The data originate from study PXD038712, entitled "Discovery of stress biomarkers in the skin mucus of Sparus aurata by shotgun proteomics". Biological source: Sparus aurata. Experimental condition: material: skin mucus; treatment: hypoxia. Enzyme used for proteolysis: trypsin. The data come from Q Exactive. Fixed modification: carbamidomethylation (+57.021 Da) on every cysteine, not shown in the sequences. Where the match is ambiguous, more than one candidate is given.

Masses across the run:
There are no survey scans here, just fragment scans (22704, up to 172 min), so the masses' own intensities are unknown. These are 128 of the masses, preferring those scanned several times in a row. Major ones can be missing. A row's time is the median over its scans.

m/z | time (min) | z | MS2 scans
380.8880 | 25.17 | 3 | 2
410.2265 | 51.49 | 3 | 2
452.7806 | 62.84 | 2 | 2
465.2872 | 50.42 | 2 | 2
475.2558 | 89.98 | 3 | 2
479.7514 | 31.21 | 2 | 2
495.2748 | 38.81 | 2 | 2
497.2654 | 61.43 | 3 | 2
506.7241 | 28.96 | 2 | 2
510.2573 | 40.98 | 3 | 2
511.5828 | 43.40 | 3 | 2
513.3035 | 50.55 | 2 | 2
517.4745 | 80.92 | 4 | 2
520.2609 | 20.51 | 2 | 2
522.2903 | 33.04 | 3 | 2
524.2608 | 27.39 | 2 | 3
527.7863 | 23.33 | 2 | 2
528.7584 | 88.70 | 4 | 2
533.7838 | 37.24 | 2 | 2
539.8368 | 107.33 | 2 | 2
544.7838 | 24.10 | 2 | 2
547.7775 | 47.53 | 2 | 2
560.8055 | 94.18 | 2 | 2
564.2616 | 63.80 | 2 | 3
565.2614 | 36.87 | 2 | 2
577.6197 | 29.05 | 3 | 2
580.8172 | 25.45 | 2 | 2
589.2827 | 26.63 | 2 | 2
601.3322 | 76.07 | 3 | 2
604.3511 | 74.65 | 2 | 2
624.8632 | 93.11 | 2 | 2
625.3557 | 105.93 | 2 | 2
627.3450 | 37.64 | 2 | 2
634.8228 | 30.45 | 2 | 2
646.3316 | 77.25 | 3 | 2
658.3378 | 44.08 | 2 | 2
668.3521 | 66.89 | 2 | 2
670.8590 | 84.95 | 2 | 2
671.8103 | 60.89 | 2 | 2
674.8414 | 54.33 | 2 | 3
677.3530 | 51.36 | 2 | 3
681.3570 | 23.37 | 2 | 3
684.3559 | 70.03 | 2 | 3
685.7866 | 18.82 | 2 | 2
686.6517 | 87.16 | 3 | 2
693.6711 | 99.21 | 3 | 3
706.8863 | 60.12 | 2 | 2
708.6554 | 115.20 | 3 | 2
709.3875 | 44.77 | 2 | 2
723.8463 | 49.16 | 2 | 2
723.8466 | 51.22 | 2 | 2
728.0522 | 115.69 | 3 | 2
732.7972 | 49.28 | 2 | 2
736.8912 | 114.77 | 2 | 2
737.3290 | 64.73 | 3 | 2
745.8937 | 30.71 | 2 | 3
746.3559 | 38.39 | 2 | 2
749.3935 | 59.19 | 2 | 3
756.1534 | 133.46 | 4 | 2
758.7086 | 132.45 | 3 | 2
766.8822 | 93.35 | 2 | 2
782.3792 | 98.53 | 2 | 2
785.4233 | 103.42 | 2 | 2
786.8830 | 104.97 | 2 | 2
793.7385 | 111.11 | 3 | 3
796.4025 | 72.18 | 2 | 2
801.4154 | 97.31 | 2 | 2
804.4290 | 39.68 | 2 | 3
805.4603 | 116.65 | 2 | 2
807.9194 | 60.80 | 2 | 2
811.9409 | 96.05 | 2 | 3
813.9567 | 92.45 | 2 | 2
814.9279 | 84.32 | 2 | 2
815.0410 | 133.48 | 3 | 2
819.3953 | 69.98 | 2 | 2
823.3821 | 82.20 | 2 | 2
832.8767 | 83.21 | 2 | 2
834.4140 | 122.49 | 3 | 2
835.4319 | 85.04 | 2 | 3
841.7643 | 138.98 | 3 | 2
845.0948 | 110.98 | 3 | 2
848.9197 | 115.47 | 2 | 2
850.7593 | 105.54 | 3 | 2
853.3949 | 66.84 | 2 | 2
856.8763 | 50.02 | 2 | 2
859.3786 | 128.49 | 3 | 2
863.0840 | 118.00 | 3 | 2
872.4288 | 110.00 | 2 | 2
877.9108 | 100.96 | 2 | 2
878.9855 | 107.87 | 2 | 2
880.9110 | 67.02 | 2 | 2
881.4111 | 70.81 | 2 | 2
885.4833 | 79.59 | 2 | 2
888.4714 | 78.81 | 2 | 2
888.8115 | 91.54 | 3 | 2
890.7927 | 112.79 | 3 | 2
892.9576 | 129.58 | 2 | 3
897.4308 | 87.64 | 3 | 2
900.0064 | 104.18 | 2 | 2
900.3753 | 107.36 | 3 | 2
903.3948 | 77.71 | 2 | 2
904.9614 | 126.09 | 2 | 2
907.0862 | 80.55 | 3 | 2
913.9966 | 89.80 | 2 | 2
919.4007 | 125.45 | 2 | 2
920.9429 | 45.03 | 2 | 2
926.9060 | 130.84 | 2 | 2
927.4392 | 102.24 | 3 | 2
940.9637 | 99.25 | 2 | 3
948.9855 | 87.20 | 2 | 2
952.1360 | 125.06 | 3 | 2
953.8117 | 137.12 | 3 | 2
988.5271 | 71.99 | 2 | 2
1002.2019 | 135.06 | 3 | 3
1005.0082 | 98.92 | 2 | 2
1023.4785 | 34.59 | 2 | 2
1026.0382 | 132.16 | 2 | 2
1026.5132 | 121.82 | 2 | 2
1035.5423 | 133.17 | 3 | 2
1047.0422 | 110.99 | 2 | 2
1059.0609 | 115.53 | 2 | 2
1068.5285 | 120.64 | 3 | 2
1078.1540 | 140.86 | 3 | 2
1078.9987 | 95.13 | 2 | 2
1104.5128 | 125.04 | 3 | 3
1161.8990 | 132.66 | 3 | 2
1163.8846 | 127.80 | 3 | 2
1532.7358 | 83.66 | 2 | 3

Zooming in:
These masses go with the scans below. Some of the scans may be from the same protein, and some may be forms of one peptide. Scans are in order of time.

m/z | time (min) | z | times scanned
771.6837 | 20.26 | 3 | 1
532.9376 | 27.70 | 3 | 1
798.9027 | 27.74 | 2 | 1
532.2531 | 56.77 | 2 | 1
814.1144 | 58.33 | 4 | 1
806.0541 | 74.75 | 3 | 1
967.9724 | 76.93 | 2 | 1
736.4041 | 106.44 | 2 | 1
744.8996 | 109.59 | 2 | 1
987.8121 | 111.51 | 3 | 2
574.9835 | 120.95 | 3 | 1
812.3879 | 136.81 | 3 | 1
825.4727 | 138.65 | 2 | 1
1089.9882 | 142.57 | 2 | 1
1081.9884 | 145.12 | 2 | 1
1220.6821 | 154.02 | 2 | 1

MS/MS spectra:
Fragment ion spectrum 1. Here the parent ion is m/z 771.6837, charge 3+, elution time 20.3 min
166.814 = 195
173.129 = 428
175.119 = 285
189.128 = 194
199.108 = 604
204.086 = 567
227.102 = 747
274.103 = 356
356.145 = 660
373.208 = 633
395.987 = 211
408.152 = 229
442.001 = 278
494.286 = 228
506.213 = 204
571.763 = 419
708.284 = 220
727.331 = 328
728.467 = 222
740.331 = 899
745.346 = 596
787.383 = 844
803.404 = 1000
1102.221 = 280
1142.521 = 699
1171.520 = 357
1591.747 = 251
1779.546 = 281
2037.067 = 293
Proposed sequence: SGESQKQPEEAPEEPESTPEK
Reliability: 90%
Lower-ranked matches: none
Explained peaks: y7 787.38, y10 1142.52, internal PEE 356.15, y3 373.21, b7 745.35, y10++ 571.76, b11 1171.52, b3 274.10, b7-H2O 727.33

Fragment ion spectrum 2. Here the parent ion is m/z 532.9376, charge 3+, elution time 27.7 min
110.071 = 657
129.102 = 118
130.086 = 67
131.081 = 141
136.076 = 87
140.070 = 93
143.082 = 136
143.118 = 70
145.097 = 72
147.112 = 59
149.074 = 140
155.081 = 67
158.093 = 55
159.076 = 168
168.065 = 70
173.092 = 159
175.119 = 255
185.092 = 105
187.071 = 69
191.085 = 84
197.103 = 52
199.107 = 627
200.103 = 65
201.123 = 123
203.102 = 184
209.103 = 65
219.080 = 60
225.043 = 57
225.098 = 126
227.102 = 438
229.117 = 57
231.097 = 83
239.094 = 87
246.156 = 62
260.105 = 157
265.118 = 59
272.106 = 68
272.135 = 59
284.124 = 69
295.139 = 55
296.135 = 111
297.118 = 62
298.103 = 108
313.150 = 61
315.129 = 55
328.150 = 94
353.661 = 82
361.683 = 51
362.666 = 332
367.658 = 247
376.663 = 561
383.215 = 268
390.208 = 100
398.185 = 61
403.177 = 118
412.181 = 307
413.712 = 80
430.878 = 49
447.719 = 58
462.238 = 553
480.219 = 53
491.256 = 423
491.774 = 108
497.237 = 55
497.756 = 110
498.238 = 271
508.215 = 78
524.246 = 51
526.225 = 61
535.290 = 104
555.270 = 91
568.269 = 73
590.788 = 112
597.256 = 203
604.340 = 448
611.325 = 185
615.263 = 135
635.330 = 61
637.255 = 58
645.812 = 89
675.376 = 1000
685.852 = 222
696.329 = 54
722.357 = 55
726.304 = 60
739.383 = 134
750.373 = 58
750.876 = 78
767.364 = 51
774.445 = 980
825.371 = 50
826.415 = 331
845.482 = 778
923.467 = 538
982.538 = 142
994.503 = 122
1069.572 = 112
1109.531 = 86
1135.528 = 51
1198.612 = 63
Proposed sequence: PETAESHAVALTTNR
Reliability: 99%
Lower-ranked matches: none
Explained peaks: y6 675.38, y7 774.45, y8 845.48, H immonium 110.07, a2 199.11, b7++ 376.66, y5 604.34, b2 227.10, y4 491.26, b8++ 412.18, y1 175.12, b7-H2O++ 367.66, y13++ 685.85, b6-H2O 597.26, internal TT 203.10, internal TA 173.09, y9 982.54, b6 615.26, internal SH 225.10, b8-H2O++ 403.18, y10 1069.57, internal SHA 296.14, y9++ 491.77, internal TT-H2O 185.09, y10++ 535.29, y3 390.21, b3 328.15, b13-H2O++ 645.81, internal ET 231.10, y14++ isotope 750.88, internal TA-CO 145.10, internal TA-H2O 155.08, internal HA 209.10, y11 1198.61, y12++ 635.33, y2-NH3 272.14, y14++ 750.37, y1-NH3 158.09, b10++ 497.24, internal SH-CO 197.10

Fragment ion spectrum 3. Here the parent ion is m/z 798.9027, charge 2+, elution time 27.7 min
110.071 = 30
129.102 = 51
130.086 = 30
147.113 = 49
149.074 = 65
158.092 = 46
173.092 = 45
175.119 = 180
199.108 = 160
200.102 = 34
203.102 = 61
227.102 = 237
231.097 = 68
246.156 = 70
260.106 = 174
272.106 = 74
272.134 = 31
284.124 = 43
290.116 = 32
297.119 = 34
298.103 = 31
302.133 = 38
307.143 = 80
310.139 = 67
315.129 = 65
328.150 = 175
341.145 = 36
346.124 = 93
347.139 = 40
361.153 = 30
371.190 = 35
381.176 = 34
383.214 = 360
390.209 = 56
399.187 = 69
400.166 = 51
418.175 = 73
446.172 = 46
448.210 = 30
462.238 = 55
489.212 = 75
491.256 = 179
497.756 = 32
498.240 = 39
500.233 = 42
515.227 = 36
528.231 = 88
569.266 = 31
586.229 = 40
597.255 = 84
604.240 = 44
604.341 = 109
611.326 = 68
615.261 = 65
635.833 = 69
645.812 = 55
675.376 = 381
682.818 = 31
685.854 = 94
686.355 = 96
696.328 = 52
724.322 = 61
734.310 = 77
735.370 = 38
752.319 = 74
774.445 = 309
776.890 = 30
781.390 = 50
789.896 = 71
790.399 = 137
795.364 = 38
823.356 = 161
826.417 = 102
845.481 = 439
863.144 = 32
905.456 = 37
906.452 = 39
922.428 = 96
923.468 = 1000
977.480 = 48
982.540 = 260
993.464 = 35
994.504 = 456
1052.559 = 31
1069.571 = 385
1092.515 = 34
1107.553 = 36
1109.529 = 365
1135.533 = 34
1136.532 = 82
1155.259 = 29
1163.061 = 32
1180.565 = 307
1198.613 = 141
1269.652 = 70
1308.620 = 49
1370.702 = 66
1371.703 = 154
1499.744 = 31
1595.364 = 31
Same neutral mass as scan 2, in a different charge state and at about the same time. The peaks in common include that scan's y5, y6, y7, y8, y9, y10, y11 and y13++.
Proposed sequence: PETAESHAVALTTNR
Reliability: 99%
Lower-ranked matches: none
Explained peaks: y8 845.48, y10 1069.57, y6 675.38, y7 774.45, y9 982.54, b2 227.10, y1 175.12, y4 491.26, b3 328.15, b8 823.36, a2 199.11, y11 1198.61, y5 604.34, y13++ isotope 686.36, b9 922.43, y13++ 685.85, b5 528.23, b6-H2O 597.26, b7-H2O 734.31, b7 752.32, parent-H2O++ 789.90, y12 1269.65, b4 399.19, internal ET 231.10, b3-H2O 310.14, y13 1370.70, b6 615.26, internal TT 203.10, a7 724.32, y3 390.21, y1-NH3 158.09, internal TA 173.09, internal ETA-H2O 284.12, a5 500.23, a8 795.36, internal ETA 302.13, a4 371.19, b10 993.46, b4-H2O 381.18, y2-NH3 272.13, y14 1499.74, H immonium 110.07

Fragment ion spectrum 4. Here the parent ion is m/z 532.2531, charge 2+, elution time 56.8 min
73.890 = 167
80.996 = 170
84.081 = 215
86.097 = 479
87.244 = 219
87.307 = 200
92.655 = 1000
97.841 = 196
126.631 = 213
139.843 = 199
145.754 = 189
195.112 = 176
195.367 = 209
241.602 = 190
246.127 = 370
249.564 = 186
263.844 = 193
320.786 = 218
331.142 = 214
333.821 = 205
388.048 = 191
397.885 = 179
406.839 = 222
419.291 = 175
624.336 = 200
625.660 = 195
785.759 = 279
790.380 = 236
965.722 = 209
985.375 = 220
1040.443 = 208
Proposed sequence: CLGVGESWR
Reliability: 90%
Lower-ranked matches: none
Explained peaks: L/I immonium 86.10, a2 246.13, y7 790.38, b3 331.14

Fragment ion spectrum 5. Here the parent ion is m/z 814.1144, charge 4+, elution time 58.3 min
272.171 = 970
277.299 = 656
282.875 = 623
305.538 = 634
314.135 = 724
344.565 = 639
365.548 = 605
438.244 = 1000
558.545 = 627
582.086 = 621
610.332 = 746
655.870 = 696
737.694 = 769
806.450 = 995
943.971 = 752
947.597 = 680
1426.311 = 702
Proposed sequence: AEVTEEIEDSKEEEEEEEPDTPVTAPGHK
Reliability: 60%
Lower-ranked matches: none
Explained peaks: y4 438.24, y8 806.45, y6 610.33, internal PDT 314.14

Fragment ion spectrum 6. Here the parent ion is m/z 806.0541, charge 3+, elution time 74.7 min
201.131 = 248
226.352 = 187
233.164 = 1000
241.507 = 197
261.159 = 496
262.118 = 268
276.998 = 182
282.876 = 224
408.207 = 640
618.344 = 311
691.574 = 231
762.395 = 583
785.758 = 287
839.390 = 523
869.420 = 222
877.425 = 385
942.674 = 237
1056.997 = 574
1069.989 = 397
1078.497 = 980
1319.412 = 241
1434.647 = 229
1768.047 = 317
Proposed sequence: IFSSFRSRPAEEMDSGPISSSK selected as M+1
Reliability: 90%
Lower-ranked matches: none
Explained peaks: a2 233.16, y4 408.21, y8 762.40, y16++ 839.39, b2 261.16, y9 877.43, y6 618.34, y14 1434.65

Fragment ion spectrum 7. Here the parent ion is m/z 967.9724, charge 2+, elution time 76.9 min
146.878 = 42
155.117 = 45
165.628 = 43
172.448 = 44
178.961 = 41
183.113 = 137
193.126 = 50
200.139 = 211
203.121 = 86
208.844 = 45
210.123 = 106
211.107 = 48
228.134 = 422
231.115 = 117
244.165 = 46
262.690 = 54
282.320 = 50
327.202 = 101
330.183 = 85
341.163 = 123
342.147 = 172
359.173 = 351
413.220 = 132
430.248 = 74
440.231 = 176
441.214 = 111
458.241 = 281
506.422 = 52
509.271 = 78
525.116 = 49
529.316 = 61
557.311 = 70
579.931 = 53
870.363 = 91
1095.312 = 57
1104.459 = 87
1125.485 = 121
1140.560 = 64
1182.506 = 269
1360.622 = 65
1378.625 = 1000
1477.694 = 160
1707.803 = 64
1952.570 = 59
Proposed sequence: QVMVVPVGPTCEEYAQK
Reliability: 90%
Lower-ranked matches: none
Explained peaks: y12 1378.63, b2 228.13, b3 359.17, b4 458.24, y10 1182.51, a2 200.14, b4-H2O 440.23, b3-NH3 342.15, y13 1477.69, b3-H2O 341.16, y9 1125.49, internal VM 231.12, b4-NH3 441.21, b2-H2O 210.12, internal VM-CO 203.12, internal VMV 330.18, y4 509.27, a4 430.25, b5 557.31, y12-H2O 1360.62, y15 1707.80, a5 529.32, b2-NH3 211.11

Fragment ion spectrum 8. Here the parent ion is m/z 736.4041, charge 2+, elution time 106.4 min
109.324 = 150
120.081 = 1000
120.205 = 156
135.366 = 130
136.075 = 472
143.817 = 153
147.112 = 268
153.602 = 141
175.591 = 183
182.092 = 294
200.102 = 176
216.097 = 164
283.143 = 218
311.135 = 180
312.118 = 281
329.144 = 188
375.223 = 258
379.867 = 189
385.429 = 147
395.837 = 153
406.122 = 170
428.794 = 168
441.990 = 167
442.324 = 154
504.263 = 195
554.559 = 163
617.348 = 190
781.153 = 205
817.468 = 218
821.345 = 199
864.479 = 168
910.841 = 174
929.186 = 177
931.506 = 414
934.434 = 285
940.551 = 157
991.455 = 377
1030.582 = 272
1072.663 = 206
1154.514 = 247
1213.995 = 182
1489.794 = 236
Proposed sequence: QAELVNTVLELDK
Reliability: 99%
Lower-ranked matches: none
Explained peaks: y8 931.51, b2-H2O 182.09, b3-NH3 312.12, y9 1030.58, y1 147.11, y3 375.22, y7 817.47, y4 504.26, y5 617.35, b3 329.14, b3-H2O 311.14, b2 200.10
Likely co-fragmented peptide: LGFYGLDESDLDK/2 at m/z 736.35, with y7 821.35, y8 934.43, y9 991.46, y10 1154.51

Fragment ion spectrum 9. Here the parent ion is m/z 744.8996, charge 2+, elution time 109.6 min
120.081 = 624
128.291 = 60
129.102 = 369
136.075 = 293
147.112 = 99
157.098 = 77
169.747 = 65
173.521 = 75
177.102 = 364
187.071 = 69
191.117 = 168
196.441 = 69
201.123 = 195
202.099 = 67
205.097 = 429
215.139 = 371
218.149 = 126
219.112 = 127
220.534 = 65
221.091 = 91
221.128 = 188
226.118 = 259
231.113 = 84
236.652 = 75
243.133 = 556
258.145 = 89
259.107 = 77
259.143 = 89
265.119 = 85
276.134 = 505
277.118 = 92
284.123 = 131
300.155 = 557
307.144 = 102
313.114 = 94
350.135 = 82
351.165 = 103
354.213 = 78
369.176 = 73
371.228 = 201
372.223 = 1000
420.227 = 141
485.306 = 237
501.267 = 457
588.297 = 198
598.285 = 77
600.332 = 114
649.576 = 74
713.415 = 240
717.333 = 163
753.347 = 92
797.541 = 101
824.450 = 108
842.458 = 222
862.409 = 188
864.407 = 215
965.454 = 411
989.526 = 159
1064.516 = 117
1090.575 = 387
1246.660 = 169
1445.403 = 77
Proposed sequence: LEGVTFEIDLPQK
Reliability: 99%
Lower-ranked matches: none
Explained peaks: y3 372.22, F immonium 120.08, b3 300.16, b2 243.13, y9 1090.58, a2 215.14, y1-H2O 129.10, internal PQ 226.12, y6 713.42, y4 485.31, y7 842.46, internal VT 201.12, y11 1246.66, y8 989.53, y5 600.33, y7-H2O 824.45, y1 147.11, internal FE 277.12, y2-NH3 258.15, y3-H2O 354.21, internal FE-H2O 259.11, internal GV 157.10, internal EG 187.07

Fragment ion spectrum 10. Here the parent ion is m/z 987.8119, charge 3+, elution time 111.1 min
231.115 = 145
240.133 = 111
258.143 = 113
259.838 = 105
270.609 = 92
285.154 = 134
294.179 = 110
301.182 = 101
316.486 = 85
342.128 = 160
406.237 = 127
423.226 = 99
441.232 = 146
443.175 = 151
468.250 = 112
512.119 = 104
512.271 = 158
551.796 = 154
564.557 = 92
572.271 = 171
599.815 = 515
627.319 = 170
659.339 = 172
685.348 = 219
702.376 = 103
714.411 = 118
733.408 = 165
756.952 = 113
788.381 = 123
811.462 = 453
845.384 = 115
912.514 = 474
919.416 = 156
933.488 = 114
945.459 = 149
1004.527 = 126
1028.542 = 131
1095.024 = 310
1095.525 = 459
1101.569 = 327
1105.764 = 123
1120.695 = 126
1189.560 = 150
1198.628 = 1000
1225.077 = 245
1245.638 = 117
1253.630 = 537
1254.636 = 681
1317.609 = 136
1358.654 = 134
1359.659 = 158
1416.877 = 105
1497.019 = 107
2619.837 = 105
Proposed sequence: MEPTIEAFPTTVSAQCPPAAEGTSLVEK
Reliability: 90%
Lower-ranked matches: none
Explained peaks: y12 1198.63, y12++ 599.82, y21++ 1095.53, y11 1101.57, internal PTIEAF 659.34, b5 572.27, y7 733.41, internal PTIEA 512.27, y13 isotope 1359.66, b8 919.42, internal EPTI 441.23, b12 1317.61, y13 1358.65, y10 1004.53, y9 933.49, y2-H2O 258.14, internal PAA 240.13

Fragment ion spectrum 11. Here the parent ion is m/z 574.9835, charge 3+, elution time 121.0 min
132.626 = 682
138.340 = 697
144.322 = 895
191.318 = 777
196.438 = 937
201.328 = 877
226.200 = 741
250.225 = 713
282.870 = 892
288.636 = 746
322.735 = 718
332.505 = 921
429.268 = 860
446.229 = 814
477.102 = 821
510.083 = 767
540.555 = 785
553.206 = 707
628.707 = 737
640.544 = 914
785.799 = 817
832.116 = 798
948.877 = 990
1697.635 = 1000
Proposed sequence: unknown

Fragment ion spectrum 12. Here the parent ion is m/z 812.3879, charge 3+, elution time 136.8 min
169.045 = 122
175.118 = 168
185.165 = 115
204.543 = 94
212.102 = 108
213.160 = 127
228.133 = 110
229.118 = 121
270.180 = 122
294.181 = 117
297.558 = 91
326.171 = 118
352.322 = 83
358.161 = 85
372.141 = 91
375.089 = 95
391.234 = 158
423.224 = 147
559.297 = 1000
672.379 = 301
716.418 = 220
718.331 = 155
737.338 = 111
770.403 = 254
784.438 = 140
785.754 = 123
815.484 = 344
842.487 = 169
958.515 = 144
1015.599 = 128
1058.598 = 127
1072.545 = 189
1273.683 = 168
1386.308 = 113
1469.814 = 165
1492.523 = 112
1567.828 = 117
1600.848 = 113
Proposed sequence: unidentified
Seems to contain ions of: ITQLENAPPPVEESIVVEEVLK/3 at m/z 811.78, with y6 716.42, b7 770.40, y7 815.48, y9 1015.60, y11 1273.68, y13 1469.81

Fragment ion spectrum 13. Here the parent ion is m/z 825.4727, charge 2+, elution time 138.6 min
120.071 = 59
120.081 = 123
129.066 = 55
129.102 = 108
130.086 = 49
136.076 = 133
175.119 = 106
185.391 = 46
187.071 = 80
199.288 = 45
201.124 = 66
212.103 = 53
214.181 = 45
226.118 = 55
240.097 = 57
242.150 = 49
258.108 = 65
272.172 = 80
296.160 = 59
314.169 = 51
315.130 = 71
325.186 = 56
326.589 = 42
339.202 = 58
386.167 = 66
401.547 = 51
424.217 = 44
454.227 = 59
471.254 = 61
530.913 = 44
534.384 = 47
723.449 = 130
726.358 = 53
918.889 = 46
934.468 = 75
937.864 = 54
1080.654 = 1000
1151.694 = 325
Proposed sequence: AGEQLAPFLPQLIPR
Reliability: 99%
Lower-ranked matches: none
Explained peaks: y9 1080.65, y10 1151.69, y6 723.45, F immonium 120.08, y1 175.12, internal GE 187.07, y2 272.17, internal GEQ 315.13, b4 386.17, b3 258.11, internal LPQ 339.20, b3-H2O 240.10, b2 129.07, internal PQ 226.12, internal QL 242.15

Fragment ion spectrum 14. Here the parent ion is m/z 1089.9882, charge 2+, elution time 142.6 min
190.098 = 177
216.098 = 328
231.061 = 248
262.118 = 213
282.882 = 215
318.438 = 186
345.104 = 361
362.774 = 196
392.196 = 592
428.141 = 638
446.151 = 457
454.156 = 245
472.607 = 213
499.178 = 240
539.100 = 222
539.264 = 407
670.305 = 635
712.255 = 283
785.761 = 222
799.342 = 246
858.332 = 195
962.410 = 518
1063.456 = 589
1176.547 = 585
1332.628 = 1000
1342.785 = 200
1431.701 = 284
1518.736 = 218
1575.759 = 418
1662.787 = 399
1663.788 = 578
Proposed sequence: DDNTASGAVGVLTYEM[+15.9949]FNMK
Reliability: 90%
Lower-ranked matches: none
Explained peaks: b4-H2O 428.14, y3 392.20, y15 isotope 1663.79, b4 446.15, y14 1575.76, y4 539.26, y15 1662.79, b3 345.10, internal ASG 216.10, b2 231.06, b5-H2O 499.18, y13 1518.74

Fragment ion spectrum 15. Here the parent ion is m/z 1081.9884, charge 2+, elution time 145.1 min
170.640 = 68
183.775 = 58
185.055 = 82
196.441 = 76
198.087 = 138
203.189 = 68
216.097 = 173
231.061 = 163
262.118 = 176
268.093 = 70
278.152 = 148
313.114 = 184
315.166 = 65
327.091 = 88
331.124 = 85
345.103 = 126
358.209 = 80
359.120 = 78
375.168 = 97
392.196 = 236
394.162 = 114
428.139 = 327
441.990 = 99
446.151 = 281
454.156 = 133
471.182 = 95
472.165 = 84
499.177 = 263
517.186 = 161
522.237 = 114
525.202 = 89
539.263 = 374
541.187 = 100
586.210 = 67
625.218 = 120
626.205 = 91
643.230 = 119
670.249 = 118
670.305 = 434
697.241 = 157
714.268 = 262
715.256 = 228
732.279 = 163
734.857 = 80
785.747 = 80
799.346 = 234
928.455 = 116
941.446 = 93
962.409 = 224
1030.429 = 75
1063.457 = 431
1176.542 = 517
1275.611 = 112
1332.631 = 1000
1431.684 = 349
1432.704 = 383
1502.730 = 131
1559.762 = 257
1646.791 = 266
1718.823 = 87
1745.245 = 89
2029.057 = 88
Against scan 14, this peptide measures about 16.00 Da lighter. The peaks in common include that scan's b2, b3, b4, y3 and y4. Shifted by that mass: scan 14's y13 to 1502.73, y14 to 1559.76, y15 to 1646.79.
Proposed sequence: DDNTASGAVGVLTYEMFNMK
Reliability: 99%
Lower-ranked matches: none
Explained peaks: y11 1332.63, y9 1176.54, y5 670.31, y8 1063.46, y4 539.26, b4-H2O 428.14, b4 446.15, y15 1646.79, b5-H2O 499.18, b8-H2O 714.27, y14 1559.76, y3 392.20, y6 799.35, b8-NH3 715.26, y7 962.41, internal DNT-H2O 313.11, internal FN 262.12, internal NT 216.10, b2 231.06, b8 732.28, b5 517.19, y2 278.15, internal NT-H2O 198.09, y13 1502.73, b3 345.10, b7-H2O 643.23, internal TYE 394.16, y4-NH3 522.24, y10 1275.61, y3-NH3 375.17, internal TYEM 525.20, b3-H2O 327.09, internal DNT 331.12, b6-H2O 586.21, internal SGAV 315.17

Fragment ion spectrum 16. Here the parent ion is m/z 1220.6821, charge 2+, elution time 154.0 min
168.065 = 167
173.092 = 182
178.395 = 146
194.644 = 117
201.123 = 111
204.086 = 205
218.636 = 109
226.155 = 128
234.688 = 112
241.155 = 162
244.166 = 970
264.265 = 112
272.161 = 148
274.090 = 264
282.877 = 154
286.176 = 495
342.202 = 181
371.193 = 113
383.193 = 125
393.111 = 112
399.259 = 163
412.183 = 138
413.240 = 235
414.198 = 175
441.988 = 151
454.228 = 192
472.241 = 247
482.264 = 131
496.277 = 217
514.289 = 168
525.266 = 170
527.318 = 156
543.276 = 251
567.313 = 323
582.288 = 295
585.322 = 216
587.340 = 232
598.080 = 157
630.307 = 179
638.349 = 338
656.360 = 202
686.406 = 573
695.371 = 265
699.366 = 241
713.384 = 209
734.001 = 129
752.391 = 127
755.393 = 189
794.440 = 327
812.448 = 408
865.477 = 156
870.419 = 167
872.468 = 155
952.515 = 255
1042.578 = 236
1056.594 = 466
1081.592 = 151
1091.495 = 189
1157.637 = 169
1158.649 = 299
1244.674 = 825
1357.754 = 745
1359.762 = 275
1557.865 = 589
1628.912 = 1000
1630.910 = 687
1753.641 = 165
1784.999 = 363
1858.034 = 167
Proposed sequence: TALLDAAGVASLLSTAEAVVTEIPK
Reliability: 99%
Lower-ranked matches: none
Explained peaks: y16 1628.91, y2 244.17, y12 1244.67, y13 1357.75, y15 1557.87, y6 686.41, b3 286.18, y10 1056.59, b9 812.45, y18 1785.00, b7-H2O 638.35, b9-H2O 794.44, b6-H2O 567.31, b8-H2O 695.37, b11-H2O 952.52, internal ALLD 413.24, y5 587.34, b5-H2O 496.28, b6 585.32, b8 713.38, b7 656.36, b2 173.09, internal LLD 342.20, y11 1157.64, b5 514.29, b4 399.26, b10-H2O 865.48, internal ASL 272.16, y2-H2O 226.16, internal LDAA 371.19, internal SL 201.12

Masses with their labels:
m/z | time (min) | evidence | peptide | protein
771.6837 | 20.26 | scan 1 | SGESQKQPEEAPEEPESTPEK | SLK
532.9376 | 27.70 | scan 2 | PETAESHAVALTTNR | Bryoporin-like (A0A671XID9)
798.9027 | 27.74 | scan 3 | PETAESHAVALTTNR | Bryoporin-like (A0A671XID9)
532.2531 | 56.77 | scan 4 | CLGVGESWR | UCHL1
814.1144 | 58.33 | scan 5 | AEVTEEIEDSKEEEEEEEPDTPVTAPGHK (uncertain) | SLK, if the peptide is right
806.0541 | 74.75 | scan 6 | IFSSFRSRPAEEMDSGPISSSK selected as M+1 | CASP3
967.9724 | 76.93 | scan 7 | QVMVVPVGPTCEEYAQK | TARS1
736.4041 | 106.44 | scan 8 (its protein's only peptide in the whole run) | QAELVNTVLELDK | bpifcl (rests on one peptide)
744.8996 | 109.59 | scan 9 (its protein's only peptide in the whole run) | LEGVTFEIDLPQK | atox1 (rests on one peptide)
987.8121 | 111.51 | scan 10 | MEPTIEAFPTTVSAQCPPAAEGTSLVEK | Fetuin B (A0A671VS13)
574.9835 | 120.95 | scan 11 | unknown | -
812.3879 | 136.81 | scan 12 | unknown | -
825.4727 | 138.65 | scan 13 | AGEQLAPFLPQLIPR | ECPAS
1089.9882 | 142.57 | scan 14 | DDNTASGAVGVLTYEM[+15.9949]FNMK | Bryoporin-like (A0A671XID9)
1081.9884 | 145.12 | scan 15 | DDNTASGAVGVLTYEMFNMK | Bryoporin-like (A0A671XID9)
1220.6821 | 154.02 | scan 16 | TALLDAAGVASLLSTAEAVVTEIPK | HSPD1

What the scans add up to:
- Scans 2, 3, 14 and 15: 2 peptides of Bryoporin-like (LOC115571286, A0A671XID9). These scans cover residues 2-16 and 64-83 of its 174 residues.